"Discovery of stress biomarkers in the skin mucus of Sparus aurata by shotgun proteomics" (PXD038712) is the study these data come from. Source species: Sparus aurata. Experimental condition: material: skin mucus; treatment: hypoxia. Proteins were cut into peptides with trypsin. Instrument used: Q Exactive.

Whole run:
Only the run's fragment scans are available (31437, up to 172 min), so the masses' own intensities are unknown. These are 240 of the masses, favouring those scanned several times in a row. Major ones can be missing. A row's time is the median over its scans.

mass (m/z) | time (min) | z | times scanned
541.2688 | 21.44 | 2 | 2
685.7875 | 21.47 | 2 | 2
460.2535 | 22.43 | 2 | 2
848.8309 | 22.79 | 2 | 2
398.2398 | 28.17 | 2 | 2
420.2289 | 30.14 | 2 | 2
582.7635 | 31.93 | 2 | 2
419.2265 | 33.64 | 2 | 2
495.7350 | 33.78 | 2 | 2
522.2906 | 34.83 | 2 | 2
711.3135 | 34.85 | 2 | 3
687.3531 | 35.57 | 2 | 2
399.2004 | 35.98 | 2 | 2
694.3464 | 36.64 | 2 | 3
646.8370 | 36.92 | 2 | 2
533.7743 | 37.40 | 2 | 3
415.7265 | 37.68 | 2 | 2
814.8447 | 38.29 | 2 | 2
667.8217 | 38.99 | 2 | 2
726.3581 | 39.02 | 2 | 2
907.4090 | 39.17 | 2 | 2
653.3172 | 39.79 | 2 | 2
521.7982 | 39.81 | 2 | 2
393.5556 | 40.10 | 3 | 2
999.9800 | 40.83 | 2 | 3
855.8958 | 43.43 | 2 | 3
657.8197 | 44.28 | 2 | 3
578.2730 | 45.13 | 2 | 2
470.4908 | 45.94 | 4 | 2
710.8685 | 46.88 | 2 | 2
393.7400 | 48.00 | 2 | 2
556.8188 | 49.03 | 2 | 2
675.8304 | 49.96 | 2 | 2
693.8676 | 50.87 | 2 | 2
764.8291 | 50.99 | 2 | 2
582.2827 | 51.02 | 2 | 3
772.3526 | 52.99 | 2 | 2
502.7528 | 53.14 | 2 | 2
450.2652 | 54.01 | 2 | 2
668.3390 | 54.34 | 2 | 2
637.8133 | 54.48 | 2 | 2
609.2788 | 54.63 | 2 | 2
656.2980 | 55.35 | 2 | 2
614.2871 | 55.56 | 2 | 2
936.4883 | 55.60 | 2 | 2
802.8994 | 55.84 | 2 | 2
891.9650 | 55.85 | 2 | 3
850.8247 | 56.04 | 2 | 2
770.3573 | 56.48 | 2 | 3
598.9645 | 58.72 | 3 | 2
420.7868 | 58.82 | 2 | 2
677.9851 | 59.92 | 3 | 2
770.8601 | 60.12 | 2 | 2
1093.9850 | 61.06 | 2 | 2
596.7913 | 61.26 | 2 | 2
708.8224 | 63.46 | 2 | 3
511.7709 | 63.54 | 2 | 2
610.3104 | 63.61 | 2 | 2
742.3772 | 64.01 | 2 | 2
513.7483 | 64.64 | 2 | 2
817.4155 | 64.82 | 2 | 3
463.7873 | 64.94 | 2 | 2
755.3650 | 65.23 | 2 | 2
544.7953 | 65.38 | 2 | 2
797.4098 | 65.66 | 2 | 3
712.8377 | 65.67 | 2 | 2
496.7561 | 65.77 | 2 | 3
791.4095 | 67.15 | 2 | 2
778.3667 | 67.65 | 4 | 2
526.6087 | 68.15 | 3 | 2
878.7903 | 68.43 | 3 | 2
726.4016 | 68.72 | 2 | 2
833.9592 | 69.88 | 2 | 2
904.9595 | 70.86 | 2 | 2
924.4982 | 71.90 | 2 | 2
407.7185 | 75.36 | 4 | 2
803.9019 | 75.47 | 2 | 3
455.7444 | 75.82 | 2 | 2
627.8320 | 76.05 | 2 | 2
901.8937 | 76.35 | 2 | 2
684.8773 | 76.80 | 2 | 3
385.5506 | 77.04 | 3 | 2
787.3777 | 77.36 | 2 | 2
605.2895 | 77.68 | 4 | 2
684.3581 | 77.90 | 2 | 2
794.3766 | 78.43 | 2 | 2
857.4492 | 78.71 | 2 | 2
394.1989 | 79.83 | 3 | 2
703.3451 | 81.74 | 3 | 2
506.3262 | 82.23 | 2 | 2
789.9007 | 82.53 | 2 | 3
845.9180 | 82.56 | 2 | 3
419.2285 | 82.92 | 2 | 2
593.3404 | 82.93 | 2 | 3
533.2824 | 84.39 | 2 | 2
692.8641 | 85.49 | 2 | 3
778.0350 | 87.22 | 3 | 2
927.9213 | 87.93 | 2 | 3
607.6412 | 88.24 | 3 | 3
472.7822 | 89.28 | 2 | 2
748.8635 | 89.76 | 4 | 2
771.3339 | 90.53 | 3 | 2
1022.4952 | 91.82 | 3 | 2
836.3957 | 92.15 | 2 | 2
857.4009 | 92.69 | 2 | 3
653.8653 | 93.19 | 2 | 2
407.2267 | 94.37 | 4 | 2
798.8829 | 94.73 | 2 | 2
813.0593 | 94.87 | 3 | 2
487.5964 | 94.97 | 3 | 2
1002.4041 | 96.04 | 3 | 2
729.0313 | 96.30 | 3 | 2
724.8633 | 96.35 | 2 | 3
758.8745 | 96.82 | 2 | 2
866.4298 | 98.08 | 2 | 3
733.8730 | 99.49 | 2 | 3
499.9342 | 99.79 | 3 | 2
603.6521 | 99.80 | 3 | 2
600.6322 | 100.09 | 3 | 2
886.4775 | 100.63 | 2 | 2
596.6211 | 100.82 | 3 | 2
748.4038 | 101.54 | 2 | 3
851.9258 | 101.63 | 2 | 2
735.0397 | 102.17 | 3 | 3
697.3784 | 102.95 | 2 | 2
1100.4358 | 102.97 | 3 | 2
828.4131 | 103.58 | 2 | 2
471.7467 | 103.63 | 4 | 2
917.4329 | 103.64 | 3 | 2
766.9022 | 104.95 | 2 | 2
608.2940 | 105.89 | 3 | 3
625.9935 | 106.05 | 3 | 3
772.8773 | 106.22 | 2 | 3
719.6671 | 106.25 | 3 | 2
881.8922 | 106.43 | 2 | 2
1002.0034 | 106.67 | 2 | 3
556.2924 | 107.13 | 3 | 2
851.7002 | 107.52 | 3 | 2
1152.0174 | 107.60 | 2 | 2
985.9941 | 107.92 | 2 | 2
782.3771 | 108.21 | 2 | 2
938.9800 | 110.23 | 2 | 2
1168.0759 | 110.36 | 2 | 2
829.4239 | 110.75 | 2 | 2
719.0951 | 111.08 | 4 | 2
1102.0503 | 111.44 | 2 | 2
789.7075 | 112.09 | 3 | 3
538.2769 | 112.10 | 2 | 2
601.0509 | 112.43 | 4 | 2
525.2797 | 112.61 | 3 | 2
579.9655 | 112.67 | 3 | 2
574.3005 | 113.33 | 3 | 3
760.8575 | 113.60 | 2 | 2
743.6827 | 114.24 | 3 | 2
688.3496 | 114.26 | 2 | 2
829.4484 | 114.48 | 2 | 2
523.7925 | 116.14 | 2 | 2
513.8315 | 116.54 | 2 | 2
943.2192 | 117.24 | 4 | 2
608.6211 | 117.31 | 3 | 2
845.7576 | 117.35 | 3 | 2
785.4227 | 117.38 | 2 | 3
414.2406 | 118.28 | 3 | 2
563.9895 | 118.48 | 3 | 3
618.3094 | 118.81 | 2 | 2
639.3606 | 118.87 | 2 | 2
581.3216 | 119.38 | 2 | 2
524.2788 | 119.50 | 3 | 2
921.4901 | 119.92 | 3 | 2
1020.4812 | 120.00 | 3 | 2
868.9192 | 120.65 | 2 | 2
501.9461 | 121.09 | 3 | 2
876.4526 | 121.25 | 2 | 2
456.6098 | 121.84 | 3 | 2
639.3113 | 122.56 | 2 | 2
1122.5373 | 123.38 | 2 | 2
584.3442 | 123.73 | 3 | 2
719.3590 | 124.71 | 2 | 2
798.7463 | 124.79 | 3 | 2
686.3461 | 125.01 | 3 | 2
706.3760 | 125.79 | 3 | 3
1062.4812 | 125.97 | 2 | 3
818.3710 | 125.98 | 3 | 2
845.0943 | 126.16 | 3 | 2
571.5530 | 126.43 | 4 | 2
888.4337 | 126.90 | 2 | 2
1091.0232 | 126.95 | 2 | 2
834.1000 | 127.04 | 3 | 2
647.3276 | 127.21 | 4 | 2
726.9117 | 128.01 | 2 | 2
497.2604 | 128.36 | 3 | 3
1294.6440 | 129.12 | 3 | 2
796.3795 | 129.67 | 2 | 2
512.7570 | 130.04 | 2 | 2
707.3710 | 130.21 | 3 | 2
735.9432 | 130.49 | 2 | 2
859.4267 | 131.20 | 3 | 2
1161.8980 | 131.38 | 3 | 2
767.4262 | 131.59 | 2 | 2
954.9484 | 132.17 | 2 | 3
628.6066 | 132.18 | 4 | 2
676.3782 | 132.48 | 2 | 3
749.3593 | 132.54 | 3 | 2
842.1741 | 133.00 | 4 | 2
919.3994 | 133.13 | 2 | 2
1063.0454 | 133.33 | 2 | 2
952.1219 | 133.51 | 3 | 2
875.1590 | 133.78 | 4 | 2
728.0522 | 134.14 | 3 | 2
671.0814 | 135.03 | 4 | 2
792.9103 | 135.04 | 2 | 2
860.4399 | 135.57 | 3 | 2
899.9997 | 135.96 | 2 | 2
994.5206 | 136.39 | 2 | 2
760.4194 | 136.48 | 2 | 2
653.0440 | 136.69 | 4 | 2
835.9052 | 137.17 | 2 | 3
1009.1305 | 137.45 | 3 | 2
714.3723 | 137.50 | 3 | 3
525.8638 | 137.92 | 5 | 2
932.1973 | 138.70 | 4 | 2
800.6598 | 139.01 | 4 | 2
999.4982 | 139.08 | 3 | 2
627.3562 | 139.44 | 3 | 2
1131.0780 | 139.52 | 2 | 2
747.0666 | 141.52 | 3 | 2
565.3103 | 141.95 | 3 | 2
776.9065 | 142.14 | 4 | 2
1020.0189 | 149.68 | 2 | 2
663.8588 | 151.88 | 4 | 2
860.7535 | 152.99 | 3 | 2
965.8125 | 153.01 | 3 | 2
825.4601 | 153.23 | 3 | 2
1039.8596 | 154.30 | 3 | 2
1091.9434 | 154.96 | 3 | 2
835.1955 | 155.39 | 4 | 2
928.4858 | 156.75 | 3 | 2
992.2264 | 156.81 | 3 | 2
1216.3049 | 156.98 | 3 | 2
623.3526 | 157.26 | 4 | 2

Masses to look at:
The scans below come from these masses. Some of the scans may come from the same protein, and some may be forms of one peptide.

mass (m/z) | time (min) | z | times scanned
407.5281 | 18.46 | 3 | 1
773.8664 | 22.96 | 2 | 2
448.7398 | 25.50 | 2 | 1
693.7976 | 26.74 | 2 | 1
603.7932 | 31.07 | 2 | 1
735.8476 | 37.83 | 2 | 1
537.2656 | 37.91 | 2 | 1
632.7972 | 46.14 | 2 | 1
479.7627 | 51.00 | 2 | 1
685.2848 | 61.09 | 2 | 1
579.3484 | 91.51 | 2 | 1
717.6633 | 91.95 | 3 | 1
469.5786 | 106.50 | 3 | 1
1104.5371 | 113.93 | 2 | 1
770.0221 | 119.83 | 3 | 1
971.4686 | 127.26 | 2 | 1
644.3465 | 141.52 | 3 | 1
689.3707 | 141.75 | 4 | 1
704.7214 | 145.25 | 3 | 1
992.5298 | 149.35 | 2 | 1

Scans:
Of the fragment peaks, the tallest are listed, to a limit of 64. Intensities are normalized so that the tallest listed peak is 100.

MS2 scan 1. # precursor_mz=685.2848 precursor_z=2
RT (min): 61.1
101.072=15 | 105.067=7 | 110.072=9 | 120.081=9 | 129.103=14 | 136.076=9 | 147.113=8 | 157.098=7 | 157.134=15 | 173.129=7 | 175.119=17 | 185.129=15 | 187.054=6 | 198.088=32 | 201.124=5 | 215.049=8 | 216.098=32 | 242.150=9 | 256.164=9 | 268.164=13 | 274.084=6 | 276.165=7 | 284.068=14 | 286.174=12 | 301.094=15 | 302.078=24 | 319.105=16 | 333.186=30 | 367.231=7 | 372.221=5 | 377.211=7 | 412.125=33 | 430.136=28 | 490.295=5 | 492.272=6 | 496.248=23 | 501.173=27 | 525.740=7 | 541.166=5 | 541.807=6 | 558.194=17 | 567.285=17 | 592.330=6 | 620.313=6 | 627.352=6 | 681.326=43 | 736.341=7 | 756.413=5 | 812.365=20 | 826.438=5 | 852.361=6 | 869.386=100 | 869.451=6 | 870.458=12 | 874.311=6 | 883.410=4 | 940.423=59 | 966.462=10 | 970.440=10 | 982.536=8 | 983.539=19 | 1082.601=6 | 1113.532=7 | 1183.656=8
Assignments: y1 = 175.12, y2 = 276.17, y3 = 333.19, y4 = 496.25, y5 = 567.29, y6 = 681.33, y7 = 812.37, y8 = 869.39, y9 = 940.42, b2 = 215.05, b3 = 302.08, b4 = 430.14, b5 = 501.17, b6 = 558.19, b9 = 874.31, y8-NH3 = 852.36, y10-H2O++ = 525.74, b3-H2O = 284.07, b4-H2O = 412.13, b6-NH3 = 541.17, a2 = 187.05, a3 = 274.08, internal-SQ-H2O = 198.09, internal-SQ = 216.10, Q immonium = 101.07, Y immonium = 136.08
First choice: C(+39.99)ASQAGMNAYGTR
Assignment confidence: 75%
Other contenders: none

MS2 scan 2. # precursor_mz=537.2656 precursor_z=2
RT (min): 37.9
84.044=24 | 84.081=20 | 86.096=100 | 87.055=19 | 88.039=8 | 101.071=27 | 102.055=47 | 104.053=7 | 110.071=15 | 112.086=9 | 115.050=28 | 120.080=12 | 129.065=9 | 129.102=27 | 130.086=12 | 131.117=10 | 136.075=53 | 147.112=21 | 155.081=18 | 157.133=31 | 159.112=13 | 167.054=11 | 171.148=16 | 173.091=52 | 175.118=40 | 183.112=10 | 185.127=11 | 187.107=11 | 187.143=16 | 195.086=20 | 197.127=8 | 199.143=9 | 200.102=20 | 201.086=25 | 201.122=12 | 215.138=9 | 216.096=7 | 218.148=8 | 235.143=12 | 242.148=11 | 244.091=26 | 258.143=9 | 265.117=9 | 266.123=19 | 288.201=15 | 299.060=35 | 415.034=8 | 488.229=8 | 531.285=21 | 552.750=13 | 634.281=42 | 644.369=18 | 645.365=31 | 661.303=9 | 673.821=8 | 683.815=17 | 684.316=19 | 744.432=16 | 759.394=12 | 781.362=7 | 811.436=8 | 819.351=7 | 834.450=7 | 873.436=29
Assignments: y1 = 175.12, y2 = 288.20, y4 = 531.29, y5 = 644.37, y6 = 759.39, y7 = 873.44, b2 = 201.09, a2 = 173.09, E-H2O immonium = 84.04, L/I immonium = 86.10, N immonium = 87.06, D immonium = 88.04, E immonium = 102.06, R-NH3 immonium = 112.09
First choice: AENDLNELR
Assignment confidence: 99%
Other contenders: none

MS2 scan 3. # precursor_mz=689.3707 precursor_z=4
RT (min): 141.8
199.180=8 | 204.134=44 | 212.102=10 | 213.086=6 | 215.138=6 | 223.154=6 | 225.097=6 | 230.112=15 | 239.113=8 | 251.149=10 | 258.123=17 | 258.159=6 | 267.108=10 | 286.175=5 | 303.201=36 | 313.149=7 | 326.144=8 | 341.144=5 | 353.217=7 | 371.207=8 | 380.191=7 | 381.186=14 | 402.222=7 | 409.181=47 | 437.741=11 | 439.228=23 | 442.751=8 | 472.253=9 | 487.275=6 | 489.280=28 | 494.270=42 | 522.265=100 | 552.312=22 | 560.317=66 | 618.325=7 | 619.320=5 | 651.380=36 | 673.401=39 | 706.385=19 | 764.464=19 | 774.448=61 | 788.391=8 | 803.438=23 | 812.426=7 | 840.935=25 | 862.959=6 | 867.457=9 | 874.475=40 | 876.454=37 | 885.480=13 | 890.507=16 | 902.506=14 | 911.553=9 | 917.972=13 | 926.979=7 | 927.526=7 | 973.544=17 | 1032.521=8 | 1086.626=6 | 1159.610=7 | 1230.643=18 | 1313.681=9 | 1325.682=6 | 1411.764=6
Assignments: y2 = 204.13, y3 = 303.20, y4 = 489.28, y5 = 560.32, y6 = 673.40, y7 = 774.45, y8 = 902.51, b4 = 409.18, b5 = 522.27, b6 = 619.32, b8 = 803.44, b8++ = 402.22, b9 = 874.48, b9++ = 437.74, b10 = 973.54, b10++ = 487.28, b11 = 1086.63, b14 = 1411.76, b14++ = 706.39, b16++ = 812.43, b17++ = 840.94, b18++ = 876.45, b19++ = 926.98, b19+++ = 618.33, y3-NH3 = 286.18, y4-NH3 = 472.25, y8-NH3 = 885.48, y8-H2O++ = 442.75, y13-H2O = 1325.68, b19-H2O++ = 917.97, b21-H2O++ = 1032.52, a4 = 381.19, a5 = 494.27, internal-TQ-H2O = 212.10, internal-PD = 213.09, internal-TI = 215.14, internal-HL-CO = 223.15, internal-SH = 225.10, internal-TQ = 230.11, internal-HT = 239.11, internal-HL = 251.15, internal-AW = 258.12, internal-EH = 267.11, internal-SHT = 326.14, internal-PDGA = 341.14, internal-PALA = 353.22, internal-IAW = 371.21, internal-EHL = 380.19, internal-LSHT = 439.23
First choice: AAEHLPALAVLSHTPDGATQTIAWVGK
Assignment confidence: 99%
Other contenders: none

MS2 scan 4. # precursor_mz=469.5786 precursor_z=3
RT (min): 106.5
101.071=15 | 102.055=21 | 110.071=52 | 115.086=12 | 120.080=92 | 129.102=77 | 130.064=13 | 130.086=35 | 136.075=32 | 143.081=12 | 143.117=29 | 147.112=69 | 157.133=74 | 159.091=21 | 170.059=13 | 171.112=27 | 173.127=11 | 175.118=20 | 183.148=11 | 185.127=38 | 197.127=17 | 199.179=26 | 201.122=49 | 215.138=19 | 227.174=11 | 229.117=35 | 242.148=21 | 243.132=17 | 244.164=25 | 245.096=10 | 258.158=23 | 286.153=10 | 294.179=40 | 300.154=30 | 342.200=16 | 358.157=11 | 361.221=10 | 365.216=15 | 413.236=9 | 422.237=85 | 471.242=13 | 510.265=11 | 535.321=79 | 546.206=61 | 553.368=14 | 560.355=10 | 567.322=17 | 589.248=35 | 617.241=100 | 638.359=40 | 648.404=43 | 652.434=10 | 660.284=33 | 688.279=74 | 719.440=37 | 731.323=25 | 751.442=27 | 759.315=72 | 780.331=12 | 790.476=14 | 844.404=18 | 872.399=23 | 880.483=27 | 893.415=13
Assignments: y1 = 147.11, y2 = 294.18, y3 = 365.22, y4 = 422.24, y5 = 535.32, y6 = 648.40, y7 = 719.44, y8 = 790.48, b4++ = 245.10, b5 = 546.21, b6 = 617.24, b7 = 688.28, b8 = 759.32, b9 = 872.40, y1-H2O = 129.10, y1-NH3 = 130.09, a6 = 589.25, a7 = 660.28, a8 = 731.32, a9 = 844.40, internal-AA-CO = 115.09, internal-AA = 143.08, internal-LG-CO = 143.12, internal-AI-CO = 157.13, internal-LG = 171.11, internal-AI = 185.13, internal-IL-CO = 199.18, internal-IL = 227.17, internal-LGA = 242.15, F immonium = 120.08
First choice: RDC(+57.02)GGAAAILGAFK
Assignment confidence: 99%
Other contenders: none

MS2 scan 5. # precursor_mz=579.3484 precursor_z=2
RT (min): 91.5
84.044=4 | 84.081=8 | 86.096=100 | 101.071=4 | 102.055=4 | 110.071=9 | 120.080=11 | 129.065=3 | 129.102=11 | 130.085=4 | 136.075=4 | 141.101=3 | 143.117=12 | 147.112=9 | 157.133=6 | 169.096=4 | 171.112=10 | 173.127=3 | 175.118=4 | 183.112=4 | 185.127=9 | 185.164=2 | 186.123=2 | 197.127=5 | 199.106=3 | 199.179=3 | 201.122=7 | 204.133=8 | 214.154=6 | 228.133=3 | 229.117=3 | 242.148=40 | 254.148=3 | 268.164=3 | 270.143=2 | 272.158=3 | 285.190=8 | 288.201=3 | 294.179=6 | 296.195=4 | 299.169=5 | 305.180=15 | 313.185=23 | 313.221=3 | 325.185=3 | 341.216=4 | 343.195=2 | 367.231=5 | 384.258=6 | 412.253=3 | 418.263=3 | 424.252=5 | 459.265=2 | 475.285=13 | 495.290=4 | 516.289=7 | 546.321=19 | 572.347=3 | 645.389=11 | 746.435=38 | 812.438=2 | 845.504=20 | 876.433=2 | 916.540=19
Assignments: y1 = 147.11, y2 = 204.13, y3 = 305.18, y4 = 418.26, y5 = 475.29, y6 = 546.32, y7 = 645.39, y8 = 746.44, y9 = 845.50, y10 = 916.54, b2 = 129.07, b3 = 242.15, b4 = 313.19, b5 = 412.25, y1-H2O = 129.10, y1-NH3 = 130.09, y2-H2O = 186.12, b6-H2O = 495.29, a2 = 101.07, a3 = 214.15, a4 = 285.19, a5 = 384.26, internal-GI-CO = 143.12, internal-IA-CO = 157.13, internal-GI = 171.11, internal-VT-CO = 173.13, internal-VT-H2O = 183.11, internal-IA = 185.13, internal-VT = 201.12, internal-VAG = 228.13, internal-AVT-H2O = 254.15, internal-AVT = 272.16, internal-GIAV = 341.22, internal-AGLT = 343.20, K-NH3 immonium = 84.08, L/I immonium = 86.10
First choice: AGIAVTVAGLTGK
Assignment confidence: 99%
Other contenders: none

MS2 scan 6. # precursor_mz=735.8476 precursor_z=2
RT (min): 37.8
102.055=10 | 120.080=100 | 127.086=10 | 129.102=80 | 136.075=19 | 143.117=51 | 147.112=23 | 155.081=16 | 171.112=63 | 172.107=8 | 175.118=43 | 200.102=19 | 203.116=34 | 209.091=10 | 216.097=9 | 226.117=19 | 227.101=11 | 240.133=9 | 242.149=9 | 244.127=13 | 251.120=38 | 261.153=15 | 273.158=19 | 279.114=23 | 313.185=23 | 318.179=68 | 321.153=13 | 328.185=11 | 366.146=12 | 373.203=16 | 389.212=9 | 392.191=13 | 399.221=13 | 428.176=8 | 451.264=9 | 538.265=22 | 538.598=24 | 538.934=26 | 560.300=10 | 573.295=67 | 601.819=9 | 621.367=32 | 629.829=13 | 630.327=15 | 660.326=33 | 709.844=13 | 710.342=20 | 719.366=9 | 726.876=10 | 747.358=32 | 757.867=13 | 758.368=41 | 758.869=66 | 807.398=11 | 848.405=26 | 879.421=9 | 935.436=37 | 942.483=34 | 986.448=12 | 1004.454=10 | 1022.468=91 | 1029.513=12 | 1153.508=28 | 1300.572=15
Assignments: y1 = 147.11, y2 = 261.15, y4 = 389.21, y6 = 573.30, y7 = 660.33, y8 = 747.36, y9 = 848.41, y10 = 935.44, y11 = 1022.47, y12 = 1153.51, y13 = 1300.57, b2 = 171.11, b3 = 318.18, y1-H2O = 129.10, y2-NH3 = 244.13, y11-H2O = 1004.45, a2 = 143.12, internal-SGA = 216.10, internal-FM-CO = 251.12, internal-FM = 279.11, internal-FMS = 366.15, F immonium = 120.08
First choice: AVFMSSTSSPSGANK
Assignment confidence: 99%
Other contenders: none
Further peaks fit a co-eluting peptide: QAIQSPGVEGVQEK (2+, m/z 735.38): b2 = 200.10, b3 = 313.19, y5 = 560.30, y9 = 942.48, y10 = 1029.51

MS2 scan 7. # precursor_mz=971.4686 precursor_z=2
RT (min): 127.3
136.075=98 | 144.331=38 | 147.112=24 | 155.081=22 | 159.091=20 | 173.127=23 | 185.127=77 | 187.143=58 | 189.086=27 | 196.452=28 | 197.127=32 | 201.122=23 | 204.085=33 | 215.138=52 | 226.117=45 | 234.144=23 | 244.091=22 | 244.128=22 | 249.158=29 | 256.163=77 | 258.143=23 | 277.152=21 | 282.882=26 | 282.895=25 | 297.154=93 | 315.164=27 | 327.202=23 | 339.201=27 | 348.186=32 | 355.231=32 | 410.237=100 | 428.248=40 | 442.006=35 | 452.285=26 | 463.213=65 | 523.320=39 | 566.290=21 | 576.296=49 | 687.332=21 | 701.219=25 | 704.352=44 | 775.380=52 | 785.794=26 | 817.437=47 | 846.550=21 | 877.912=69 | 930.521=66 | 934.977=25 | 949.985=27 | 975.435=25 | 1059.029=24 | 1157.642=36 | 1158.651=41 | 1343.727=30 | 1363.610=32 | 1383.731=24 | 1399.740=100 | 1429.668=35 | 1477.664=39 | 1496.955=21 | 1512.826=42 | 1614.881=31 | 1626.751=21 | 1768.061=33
Assignments: nothing assigned
First choice: unknown
Seems to contain ions of: IAAATIGNANILLQIDNSK (2+, m/z 970.55): y1 = 147.11, b2 = 185.13, y2 = 234.14, b3 = 256.16, b4 = 327.20, y3 = 348.19, b5 = 428.25, y4 = 463.21, y5 = 576.30, y6 = 704.35, y7 = 817.44, y8 = 930.52

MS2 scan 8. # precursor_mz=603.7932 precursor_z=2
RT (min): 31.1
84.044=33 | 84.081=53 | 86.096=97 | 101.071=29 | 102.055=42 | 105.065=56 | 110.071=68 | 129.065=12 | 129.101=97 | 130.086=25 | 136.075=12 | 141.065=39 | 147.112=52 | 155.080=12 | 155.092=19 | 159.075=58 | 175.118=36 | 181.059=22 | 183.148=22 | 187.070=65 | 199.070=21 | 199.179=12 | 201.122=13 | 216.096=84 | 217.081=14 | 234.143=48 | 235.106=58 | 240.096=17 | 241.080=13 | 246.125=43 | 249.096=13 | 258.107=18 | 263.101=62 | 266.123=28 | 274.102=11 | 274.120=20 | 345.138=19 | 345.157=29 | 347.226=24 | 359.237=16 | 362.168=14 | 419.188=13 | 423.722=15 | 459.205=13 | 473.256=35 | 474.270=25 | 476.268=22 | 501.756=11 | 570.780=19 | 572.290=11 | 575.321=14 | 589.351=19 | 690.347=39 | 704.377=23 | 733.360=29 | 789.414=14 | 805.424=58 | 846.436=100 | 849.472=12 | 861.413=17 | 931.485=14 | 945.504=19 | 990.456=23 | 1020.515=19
Assignments: y1 = 147.11, y2 = 234.14, y3 = 347.23, y4 = 476.27, y5 = 589.35, y6 = 704.38, y7 = 805.42, y9 = 1020.52, b2 = 187.07, b3 = 274.10, y1-H2O = 129.10, y1-NH3 = 130.09, y9-H2O++ = 501.76, a2 = 159.08, internal-ESQ = 345.14, internal-TDIE = 459.21, E-H2O immonium = 84.04, K-NH3 immonium = 84.08, L/I immonium = 86.10, Q immonium = 101.07, E immonium = 102.06
First choice: GESQTDIEISK
Assignment confidence: 99%
Other contenders: none

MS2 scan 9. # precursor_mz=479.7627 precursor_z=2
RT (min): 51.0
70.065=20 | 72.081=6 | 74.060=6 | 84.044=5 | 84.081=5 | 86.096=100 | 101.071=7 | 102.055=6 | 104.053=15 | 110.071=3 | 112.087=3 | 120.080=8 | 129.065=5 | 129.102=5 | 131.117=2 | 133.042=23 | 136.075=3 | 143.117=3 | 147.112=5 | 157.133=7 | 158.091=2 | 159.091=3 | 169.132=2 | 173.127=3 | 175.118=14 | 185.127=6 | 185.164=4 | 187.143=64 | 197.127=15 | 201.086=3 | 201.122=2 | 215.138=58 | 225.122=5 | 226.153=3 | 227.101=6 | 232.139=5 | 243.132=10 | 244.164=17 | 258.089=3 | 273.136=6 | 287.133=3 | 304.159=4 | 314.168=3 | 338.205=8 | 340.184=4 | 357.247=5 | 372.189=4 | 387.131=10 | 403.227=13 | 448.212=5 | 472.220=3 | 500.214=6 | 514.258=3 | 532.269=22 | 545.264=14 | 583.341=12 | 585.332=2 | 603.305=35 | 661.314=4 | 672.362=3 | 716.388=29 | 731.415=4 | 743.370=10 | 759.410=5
Assignments: y1 = 175.12, y2 = 304.16, y3 = 403.23, y4 = 532.27, y5 = 603.31, y6 = 716.39, b2 = 243.13, y1-NH3 = 158.09, y2-NH3 = 287.13, y4-H2O = 514.26, b2-H2O = 225.12, b3-H2O = 338.21, a1 = 102.06, a2 = 215.14, internal-LA-CO = 157.13, internal-LA = 185.13, internal-AE = 201.09, internal-LAE = 314.17, V immonium = 72.08, E-H2O immonium = 84.04, L/I immonium = 86.10, R-NH3 immonium = 112.09
First choice: EILAEVER
Assignment confidence: 99%
Other contenders: none

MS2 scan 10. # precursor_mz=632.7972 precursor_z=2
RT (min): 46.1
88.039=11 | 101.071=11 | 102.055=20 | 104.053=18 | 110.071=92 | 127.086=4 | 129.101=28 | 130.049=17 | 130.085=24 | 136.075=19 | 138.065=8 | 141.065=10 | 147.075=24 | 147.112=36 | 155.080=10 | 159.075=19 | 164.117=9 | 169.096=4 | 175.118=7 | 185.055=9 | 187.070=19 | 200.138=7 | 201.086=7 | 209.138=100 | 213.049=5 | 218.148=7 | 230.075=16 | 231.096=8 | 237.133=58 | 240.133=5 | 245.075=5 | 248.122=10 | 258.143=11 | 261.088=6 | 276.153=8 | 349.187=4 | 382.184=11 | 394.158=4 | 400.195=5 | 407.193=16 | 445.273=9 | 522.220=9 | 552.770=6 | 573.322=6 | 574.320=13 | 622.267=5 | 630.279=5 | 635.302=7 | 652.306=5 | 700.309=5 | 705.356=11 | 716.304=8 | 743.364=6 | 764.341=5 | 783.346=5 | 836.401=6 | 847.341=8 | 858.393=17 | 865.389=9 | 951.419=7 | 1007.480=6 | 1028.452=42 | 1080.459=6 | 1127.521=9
Assignments: y1 = 147.11, y2 = 276.15, y3 = 407.19, y4 = 522.22, y5 = 635.30, y6 = 764.34, y7 = 865.39, y8 = 1028.45, y9 = 1127.52, b2 = 237.13, b3 = 400.20, b5 = 630.28, b6 = 743.36, b7 = 858.39, y1-H2O = 129.10, y1-NH3 = 130.09, y2-H2O = 258.14, b3-H2O = 382.18, a2 = 209.14, internal-TE = 231.10, internal-ME = 261.09, internal-YTE = 394.16, D immonium = 88.04, E immonium = 102.06, M immonium = 104.05, H immonium = 110.07, Y immonium = 136.08
First choice: HVYTELDMEK
Assignment confidence: 99%
Other contenders: none

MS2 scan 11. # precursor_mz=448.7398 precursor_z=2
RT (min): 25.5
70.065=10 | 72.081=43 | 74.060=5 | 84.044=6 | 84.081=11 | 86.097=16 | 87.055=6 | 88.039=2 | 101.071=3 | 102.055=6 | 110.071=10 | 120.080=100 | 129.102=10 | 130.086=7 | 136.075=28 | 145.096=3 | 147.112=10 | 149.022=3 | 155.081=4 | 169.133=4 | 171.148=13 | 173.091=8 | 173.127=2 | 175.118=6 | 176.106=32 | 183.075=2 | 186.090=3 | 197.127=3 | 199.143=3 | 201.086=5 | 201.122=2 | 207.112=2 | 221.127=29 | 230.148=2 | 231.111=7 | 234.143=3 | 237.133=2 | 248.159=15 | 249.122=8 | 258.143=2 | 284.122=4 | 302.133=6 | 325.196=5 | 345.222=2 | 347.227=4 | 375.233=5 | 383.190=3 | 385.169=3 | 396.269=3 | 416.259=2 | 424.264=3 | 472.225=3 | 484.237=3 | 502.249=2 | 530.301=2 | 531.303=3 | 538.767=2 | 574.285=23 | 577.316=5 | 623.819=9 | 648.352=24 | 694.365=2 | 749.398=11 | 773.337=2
Assignments: y1 = 147.11, y2 = 248.16, y3 = 347.23, y5 = 577.32, y6 = 648.35, y7 = 749.40, b2 = 249.12, y1-H2O = 129.10, y1-NH3 = 130.09, y2-H2O = 230.15, b2-H2O = 231.11, a2 = 221.13, internal-TA-CO = 145.10, internal-TA-H2O = 155.08, internal-TA = 173.09, internal-TV-CO = 173.13, internal-AE-H2O = 183.08, internal-AE = 201.09, internal-TV = 201.12, internal-TAE-H2O = 284.12, internal-TAE = 302.13, V immonium = 72.08, T immonium = 74.06, E-H2O immonium = 84.04, K-NH3 immonium = 84.08, E immonium = 102.06, F immonium = 120.08
First choice: FTAETVTK
Assignment confidence: 99%
Other contenders: none

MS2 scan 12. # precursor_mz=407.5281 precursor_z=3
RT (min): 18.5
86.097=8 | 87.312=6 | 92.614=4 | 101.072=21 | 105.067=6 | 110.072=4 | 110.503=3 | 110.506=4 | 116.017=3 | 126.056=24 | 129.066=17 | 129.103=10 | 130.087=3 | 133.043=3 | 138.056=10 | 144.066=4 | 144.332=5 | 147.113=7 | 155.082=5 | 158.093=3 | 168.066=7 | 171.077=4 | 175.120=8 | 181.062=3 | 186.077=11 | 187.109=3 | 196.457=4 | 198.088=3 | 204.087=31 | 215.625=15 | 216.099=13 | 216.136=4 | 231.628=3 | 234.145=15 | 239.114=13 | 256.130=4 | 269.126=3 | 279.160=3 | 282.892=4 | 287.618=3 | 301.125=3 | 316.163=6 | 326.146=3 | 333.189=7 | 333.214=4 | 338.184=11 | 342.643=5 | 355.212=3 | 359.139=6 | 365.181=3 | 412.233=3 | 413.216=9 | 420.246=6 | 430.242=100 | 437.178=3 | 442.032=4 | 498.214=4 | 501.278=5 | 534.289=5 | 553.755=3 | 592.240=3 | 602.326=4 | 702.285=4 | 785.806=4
Assignments: y1 = 175.12, y3 = 333.19, y4 = 430.24, y4++ = 215.63, y5 = 501.28, y6 = 602.33, b2 = 129.07, b3 = 216.10, y1-NH3 = 158.09, y3-NH3 = 316.16, y4-H2O = 412.23, y4-NH3 = 413.22, b3-H2O = 198.09, b4-H2O = 326.15, b8-H2O = 702.29, a2 = 101.07, internal-PG = 155.08, internal-PGT = 256.13
First choice: GASQAGM(+15.99)TAPGTR
Assignment confidence: 99%
Other contenders: none

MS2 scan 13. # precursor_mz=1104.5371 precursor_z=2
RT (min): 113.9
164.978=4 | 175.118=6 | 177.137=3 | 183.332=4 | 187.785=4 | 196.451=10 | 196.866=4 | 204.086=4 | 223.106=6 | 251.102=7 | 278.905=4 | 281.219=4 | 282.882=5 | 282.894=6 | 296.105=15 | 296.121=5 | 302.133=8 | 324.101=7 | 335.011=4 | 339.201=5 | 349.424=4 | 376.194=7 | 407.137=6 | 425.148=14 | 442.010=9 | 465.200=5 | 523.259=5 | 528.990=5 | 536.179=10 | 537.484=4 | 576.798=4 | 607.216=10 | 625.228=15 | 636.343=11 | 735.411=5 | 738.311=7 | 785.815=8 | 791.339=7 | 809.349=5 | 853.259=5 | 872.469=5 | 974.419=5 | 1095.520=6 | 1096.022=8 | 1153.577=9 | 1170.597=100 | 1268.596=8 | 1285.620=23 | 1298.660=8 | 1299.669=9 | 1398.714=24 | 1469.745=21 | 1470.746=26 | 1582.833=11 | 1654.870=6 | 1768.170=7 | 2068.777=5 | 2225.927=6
Assignments: y1 = 175.12, y3 = 376.19, y4 = 523.26, y5 = 636.34, y6 = 735.41, y7 = 872.47, y10 = 1170.60, y11 = 1285.62, y12 = 1398.71, y13 = 1469.75, y14 = 1582.83, b2 = 324.10, b3 = 425.15, b5 = 625.23, b6 = 738.31, b7 = 809.35, y10-NH3 = 1153.58, y10-H2O++ = 576.80, y11-NH3 = 1268.60, b3-H2O = 407.14, b4-H2O = 536.18, b5-H2O = 607.22, b7-H2O = 791.34, a2 = 296.11, precursor-NH3++ = 1095.52, internal-TEA = 302.13, internal-YTEA = 465.20, precursor-NH3++ isotope = 1096.02, y13 isotope = 1470.75
First choice: C(+57.02)YTEALALDPSNHVLFSNR as its M+1 isotope
Assignment confidence: 99%
Other contenders: none

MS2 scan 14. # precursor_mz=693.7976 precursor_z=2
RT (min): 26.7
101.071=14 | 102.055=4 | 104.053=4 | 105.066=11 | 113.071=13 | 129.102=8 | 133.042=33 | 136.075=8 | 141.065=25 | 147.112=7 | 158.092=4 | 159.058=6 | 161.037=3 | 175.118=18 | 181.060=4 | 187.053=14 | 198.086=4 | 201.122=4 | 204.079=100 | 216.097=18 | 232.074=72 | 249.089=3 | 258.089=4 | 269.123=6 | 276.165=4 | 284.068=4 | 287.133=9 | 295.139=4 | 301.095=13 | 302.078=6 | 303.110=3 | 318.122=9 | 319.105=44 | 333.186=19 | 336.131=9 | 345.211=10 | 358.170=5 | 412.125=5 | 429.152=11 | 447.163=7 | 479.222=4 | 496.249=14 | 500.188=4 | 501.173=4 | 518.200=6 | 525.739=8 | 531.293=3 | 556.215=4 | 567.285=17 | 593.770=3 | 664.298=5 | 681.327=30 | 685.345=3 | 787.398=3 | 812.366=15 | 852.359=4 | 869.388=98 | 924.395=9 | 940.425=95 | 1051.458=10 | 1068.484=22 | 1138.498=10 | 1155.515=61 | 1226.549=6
Assignments: y1 = 175.12, y2 = 276.17, y3 = 333.19, y4 = 496.25, y5 = 567.29, y6 = 681.33, y7 = 812.37, y8 = 869.39, y9 = 940.43, y10 = 1068.48, y11 = 1155.52, y12 = 1226.55, b2 = 232.07, b3 = 319.11, b4 = 447.16, b5 = 518.20, y1-NH3 = 158.09, y4-NH3 = 479.22, y6-NH3 = 664.30, y8-NH3 = 852.36, y10-NH3 = 1051.46, y10-H2O++ = 525.74, y11-NH3 = 1138.50, b3-H2O = 301.10, b4-H2O = 429.15, b5-H2O = 500.19, b5-NH3 = 501.17, a1 = 133.04, a2 = 204.08, internal-SQ-H2O = 198.09, internal-SQ = 216.10, internal-ASQ-H2O = 269.12, internal-ASQ = 287.13, internal-GMN = 303.11, internal-ASQA = 358.17, Q immonium = 101.07, M immonium = 104.05, Y immonium = 136.08
First choice: C(+57.02)ASQAGMNAYGTR
Assignment confidence: 99%
Other contenders: none

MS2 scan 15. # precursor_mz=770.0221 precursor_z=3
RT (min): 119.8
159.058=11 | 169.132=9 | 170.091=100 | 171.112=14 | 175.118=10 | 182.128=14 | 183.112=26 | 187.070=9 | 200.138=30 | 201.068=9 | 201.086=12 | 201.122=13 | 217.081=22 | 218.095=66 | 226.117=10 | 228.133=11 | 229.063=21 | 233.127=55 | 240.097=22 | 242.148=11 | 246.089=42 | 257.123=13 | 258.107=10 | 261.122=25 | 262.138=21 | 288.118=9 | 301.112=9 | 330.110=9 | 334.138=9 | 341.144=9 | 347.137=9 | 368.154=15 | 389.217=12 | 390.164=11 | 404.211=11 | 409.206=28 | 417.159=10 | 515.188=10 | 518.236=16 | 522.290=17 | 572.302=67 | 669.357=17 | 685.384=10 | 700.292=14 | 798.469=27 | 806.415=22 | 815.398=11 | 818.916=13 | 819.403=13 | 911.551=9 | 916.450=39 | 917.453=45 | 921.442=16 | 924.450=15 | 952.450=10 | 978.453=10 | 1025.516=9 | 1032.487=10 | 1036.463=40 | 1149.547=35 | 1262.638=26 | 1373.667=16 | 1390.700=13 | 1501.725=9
Assignments: nothing assigned
First choice: unassigned

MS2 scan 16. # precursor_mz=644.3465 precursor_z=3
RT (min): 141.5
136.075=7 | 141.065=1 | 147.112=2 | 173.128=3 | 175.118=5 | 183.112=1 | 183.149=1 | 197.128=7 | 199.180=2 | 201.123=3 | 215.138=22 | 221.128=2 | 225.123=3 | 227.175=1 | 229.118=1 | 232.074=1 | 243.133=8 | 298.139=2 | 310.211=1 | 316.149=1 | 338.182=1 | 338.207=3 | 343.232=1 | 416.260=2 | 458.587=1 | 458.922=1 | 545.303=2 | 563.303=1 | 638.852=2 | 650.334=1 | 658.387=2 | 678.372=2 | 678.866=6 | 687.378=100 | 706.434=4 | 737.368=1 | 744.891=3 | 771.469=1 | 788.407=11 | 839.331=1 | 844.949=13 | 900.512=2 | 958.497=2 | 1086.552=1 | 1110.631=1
Assignments: y1 = 175.12, y3 = 416.26, y4 = 545.30, y5 = 658.39, y6 = 771.47, y7 = 900.51, y10++ = 638.85, y11++ = 687.38, y12++ = 744.89, y13++ = 788.41, y14++ = 844.95, b2 = 243.13, y11-H2O++ = 678.37, y11-NH3++ = 678.87, b2-H2O = 225.12, b3-H2O = 338.21, a2 = 215.14, internal-LS-CO = 173.13, internal-LS-H2O = 183.11, internal-LL-CO = 199.18, internal-LS = 201.12, internal-LL = 227.18, internal-LSD-H2O = 298.14, internal-LSD = 316.15, Y immonium = 136.08
First choice: ELLSDPGYRELLEQLR
Assignment confidence: 99%
Other contenders: none

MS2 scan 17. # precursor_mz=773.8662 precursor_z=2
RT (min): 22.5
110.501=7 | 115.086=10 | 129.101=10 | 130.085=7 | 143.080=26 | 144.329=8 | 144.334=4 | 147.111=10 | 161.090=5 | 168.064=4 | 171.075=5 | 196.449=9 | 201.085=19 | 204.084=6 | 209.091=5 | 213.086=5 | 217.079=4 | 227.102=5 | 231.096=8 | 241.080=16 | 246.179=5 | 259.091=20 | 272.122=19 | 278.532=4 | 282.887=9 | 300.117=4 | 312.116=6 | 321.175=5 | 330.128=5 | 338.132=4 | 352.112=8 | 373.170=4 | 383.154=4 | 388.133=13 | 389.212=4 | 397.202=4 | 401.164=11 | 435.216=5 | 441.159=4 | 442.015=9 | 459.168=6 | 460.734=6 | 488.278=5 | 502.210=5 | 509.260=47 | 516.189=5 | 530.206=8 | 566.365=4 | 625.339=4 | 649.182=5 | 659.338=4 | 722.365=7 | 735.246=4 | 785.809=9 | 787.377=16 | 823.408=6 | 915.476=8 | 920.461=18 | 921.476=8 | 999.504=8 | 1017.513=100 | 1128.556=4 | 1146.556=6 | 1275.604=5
Assignments: y1 = 147.11, y3 = 321.18, y4 = 435.22, y7 = 722.37, y8 = 823.41, y9 = 920.46, y9++ = 460.73, y10 = 1017.51, y10++ = 509.26, y11 = 1146.56, y12 = 1275.60, b2 = 143.08, b3 = 272.12, b4 = 401.16, b5 = 530.21, y1-H2O = 129.10, y1-NH3 = 130.09, y10-H2O = 999.50, b4-H2O = 383.15, a2 = 115.09, a4 = 373.17, a5 = 502.21, internal-AE = 201.09, internal-EP-H2O = 209.09, internal-EP = 227.10, internal-EE-CO = 231.10, internal-EE-H2O = 241.08, internal-EE = 259.09, internal-AEE-H2O = 312.12, internal-AEE = 330.13, internal-EEE = 388.13, internal-PPTT = 397.20, internal-AEEE = 459.17
First choice: AAEEEPPTTSVNSSK
Assignment confidence: 99%
Other contenders: none

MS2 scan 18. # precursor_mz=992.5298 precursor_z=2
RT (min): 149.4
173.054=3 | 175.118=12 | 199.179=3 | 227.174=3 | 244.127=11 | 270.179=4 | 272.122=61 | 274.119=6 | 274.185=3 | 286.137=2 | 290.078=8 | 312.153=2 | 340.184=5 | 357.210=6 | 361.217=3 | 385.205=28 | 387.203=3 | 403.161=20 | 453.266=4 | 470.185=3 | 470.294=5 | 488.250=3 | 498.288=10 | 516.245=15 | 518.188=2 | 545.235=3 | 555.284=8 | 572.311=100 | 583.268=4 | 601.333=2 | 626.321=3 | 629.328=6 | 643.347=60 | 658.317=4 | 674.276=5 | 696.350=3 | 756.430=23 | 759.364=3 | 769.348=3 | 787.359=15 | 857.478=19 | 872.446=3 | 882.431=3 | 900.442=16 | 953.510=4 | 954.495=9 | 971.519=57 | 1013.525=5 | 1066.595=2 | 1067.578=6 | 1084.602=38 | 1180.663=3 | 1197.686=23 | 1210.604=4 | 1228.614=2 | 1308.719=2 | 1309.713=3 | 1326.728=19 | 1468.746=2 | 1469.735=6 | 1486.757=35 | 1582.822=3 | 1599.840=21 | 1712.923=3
Assignments: y1 = 175.12, y2 = 274.19, y3 = 361.22, y5 = 572.31, y6 = 643.35, y7 = 756.43, y8 = 857.48, y9 = 971.52, y10 = 1084.60, y11 = 1197.69, y12 = 1326.73, y13 = 1486.76, y14 = 1599.84, y15 = 1712.92, b2 = 173.05, b3 = 272.12, b4 = 385.21, b5 = 498.29, b6 = 658.32, b7 = 787.36, b8 = 900.44, b9 = 1013.53, b11 = 1228.61, y5-NH3 = 555.28, y6-NH3 = 626.32, y9-H2O = 953.51, y9-NH3 = 954.50, y10-H2O = 1066.60, y10-NH3 = 1067.58, y11-NH3 = 1180.66, y12-H2O = 1308.72, y12-NH3 = 1309.71, y13-H2O = 1468.75, y13-NH3 = 1469.74, y14-NH3 = 1582.82, b7-H2O = 769.35, b8-H2O = 882.43, b11-H2O = 1210.60, a3 = 244.13, a4 = 357.21, a5 = 470.29, a7 = 759.36, a8 = 872.45, internal-IL-CO = 199.18, internal-IL = 227.17, internal-GVI = 270.18, internal-LC(+57.02) = 274.12, internal-C(+57.02)E = 290.08, internal-ILC(+57.02) = 387.20, internal-LC(+57.02)E = 403.16, internal-ILC(+57.02)E = 516.25
First choice: DGVILC(+57.02)ELINTLAPNSVR
Assignment confidence: 99%
Other contenders: none

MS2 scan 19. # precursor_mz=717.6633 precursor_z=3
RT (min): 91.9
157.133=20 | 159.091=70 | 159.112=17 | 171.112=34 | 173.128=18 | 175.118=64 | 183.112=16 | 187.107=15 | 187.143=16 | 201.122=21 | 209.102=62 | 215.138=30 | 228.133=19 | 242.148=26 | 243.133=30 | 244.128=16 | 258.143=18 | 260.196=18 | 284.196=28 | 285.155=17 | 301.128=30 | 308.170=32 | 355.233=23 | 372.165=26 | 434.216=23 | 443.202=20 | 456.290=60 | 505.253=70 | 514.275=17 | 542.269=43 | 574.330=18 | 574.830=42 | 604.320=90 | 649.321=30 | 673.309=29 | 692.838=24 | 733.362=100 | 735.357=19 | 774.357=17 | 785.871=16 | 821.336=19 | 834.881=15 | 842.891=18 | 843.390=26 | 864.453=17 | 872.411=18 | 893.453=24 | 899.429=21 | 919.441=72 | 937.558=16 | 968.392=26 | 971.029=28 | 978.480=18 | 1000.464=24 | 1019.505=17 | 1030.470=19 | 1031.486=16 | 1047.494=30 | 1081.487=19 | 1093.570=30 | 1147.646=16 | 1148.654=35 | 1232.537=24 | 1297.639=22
Assignments: y1 = 175.12, y3 = 434.22, y4 = 505.25, y5 = 604.32, y6 = 733.36, y7 = 919.44, y8 = 1047.49, b2 = 301.13, b3 = 372.17, b4 = 443.20, b5 = 542.27, b6 = 673.31, b7 = 774.36, b11 = 1232.54, y8-NH3 = 1030.47, a5 = 514.28, internal-AV = 171.11, internal-HA = 209.10, internal-AAV = 242.15, W immonium = 159.09
First choice: YHAAVMTNSEQWEVAC(+57.02)VR
Assignment confidence: 99%
Other contenders: none

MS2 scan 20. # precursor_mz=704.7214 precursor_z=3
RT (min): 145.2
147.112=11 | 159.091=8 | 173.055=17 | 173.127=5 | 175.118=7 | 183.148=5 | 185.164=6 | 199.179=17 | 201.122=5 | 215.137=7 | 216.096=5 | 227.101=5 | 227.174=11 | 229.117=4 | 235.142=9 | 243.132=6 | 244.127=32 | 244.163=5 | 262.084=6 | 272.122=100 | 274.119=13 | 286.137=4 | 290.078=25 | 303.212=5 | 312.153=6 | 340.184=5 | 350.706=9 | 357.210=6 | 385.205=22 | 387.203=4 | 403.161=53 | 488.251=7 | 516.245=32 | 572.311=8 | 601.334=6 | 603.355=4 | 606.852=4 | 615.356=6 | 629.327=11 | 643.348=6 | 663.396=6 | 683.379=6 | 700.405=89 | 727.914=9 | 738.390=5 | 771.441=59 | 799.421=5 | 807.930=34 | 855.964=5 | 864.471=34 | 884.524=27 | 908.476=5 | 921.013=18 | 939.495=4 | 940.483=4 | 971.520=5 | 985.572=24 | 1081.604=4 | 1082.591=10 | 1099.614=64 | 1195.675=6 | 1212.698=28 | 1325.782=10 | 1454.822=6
Relative to scan 18, this peptide measures about 128.10 Da heavier. Shared peaks include that scan's b2, b3 and b4. Moved by the same mass: scan 18's y1 to 303.21 (y2 here), y5 to 700.41 (y6 here), y6 to 771.44 (y7 here), y7 to 884.52 (y8 here), y8 to 985.57 (y9 here).
Assignments: y1 = 147.11, y2 = 303.21, y5 = 603.36, y6 = 700.41, y6++ = 350.71, y7 = 771.44, y8 = 884.52, y9 = 985.57, y10 = 1099.61, y11 = 1212.70, y11++ = 606.85, y12 = 1325.78, y12++ = 663.40, y13 = 1454.82, y13++ = 727.91, y14++ = 807.93, y15++ = 864.47, y16++ = 921.01, b2 = 173.06, b3 = 272.12, b4 = 385.21, y6-NH3 = 683.38, y10-H2O = 1081.60, y10-NH3 = 1082.59, y11-NH3 = 1195.68, y14-NH3++ = 799.42, y15-NH3++ = 855.96, a3 = 244.13, a4 = 357.21, internal-IL-CO = 199.18, internal-TL = 215.14, internal-NT = 216.10, internal-IL = 227.17, internal-EL = 243.13, internal-C(+57.02)E-CO = 262.08, internal-LC(+57.02) = 274.12, internal-C(+57.02)E = 290.08, internal-ILC(+57.02) = 387.20, internal-LC(+57.02)E = 403.16, internal-ILC(+57.02)E = 516.25
First choice: DGVILC(+57.02)ELINTLAPNSVRK
Assignment confidence: 99%
Other contenders: none

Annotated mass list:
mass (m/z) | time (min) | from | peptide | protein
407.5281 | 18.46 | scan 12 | GASQAGM(+15.99)TAPGTR | cnn2
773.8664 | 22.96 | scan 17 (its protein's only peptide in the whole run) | AAEEEPPTTSVNSSK | RBM5 (rests on one peptide)
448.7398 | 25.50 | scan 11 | FTAETVTK | HSPE1
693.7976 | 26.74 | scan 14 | C(+57.02)ASQAGMNAYGTR | cnn2
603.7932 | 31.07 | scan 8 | GESQTDIEISK | CCT3
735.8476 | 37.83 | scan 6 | AVFMSSTSSPSGANK | UFL1
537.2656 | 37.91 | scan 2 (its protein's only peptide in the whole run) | AENDLNELR | WDR26 (rests on one peptide)
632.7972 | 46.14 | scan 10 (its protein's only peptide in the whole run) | HVYTELDMEK | ubxn1 (rests on one peptide)
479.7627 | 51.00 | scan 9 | EILAEVER | CCT3
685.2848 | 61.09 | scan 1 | C(+39.99)ASQAGMNAYGTR (uncertain) | cnn2, if the peptide is right
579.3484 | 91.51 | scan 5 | AGIAVTVAGLTGK | PARK7
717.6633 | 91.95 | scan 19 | YHAAVMTNSEQWEVAC(+57.02)VR | NPEPL1
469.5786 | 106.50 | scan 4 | RDC(+57.02)GGAAAILGAFK | NPEPL1
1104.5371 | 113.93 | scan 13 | C(+57.02)YTEALALDPSNHVLFSNR as its M+1 isotope | STIP1
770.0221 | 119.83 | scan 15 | no label | -
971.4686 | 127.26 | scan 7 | no label | -
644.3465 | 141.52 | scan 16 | ELLSDPGYRELLEQLR | STIP1
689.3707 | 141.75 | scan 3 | AAEHLPALAVLSHTPDGATQTIAWVGK | NPEPL1
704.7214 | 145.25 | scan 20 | DGVILC(+57.02)ELINTLAPNSVRK | cnn2
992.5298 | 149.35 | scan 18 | DGVILC(+57.02)ELINTLAPNSVR | cnn2

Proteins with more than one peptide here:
- Scans 3, 4 and 19: 3 peptides of Aminopeptidase like 1 (NPEPL1, A0A671YI76). These scans cover residues 234-260, 282-295 and 382-399 of its 523 residues.
- Scans 8 and 9: 2 peptides of T-complex protein 1 subunit gamma (CCT3, A0A671URF2). These scans cover residues 249-259 and 381-388 of its 540 residues.
- Scans 12, 14, 18 and 20: 4 peptides of Calponin (cnn2, A0A671UK19). These scans cover residues 53-71, 172-184 and 212-224 of its 316 residues. Scan 1 may belong here too.
- Scans 13 and 16: 2 peptides of Stress-induced-phosphoprotein 1 (STIP1, A0A671U2K8). These scans cover residues 54-72 and 173-188 of its 570 residues.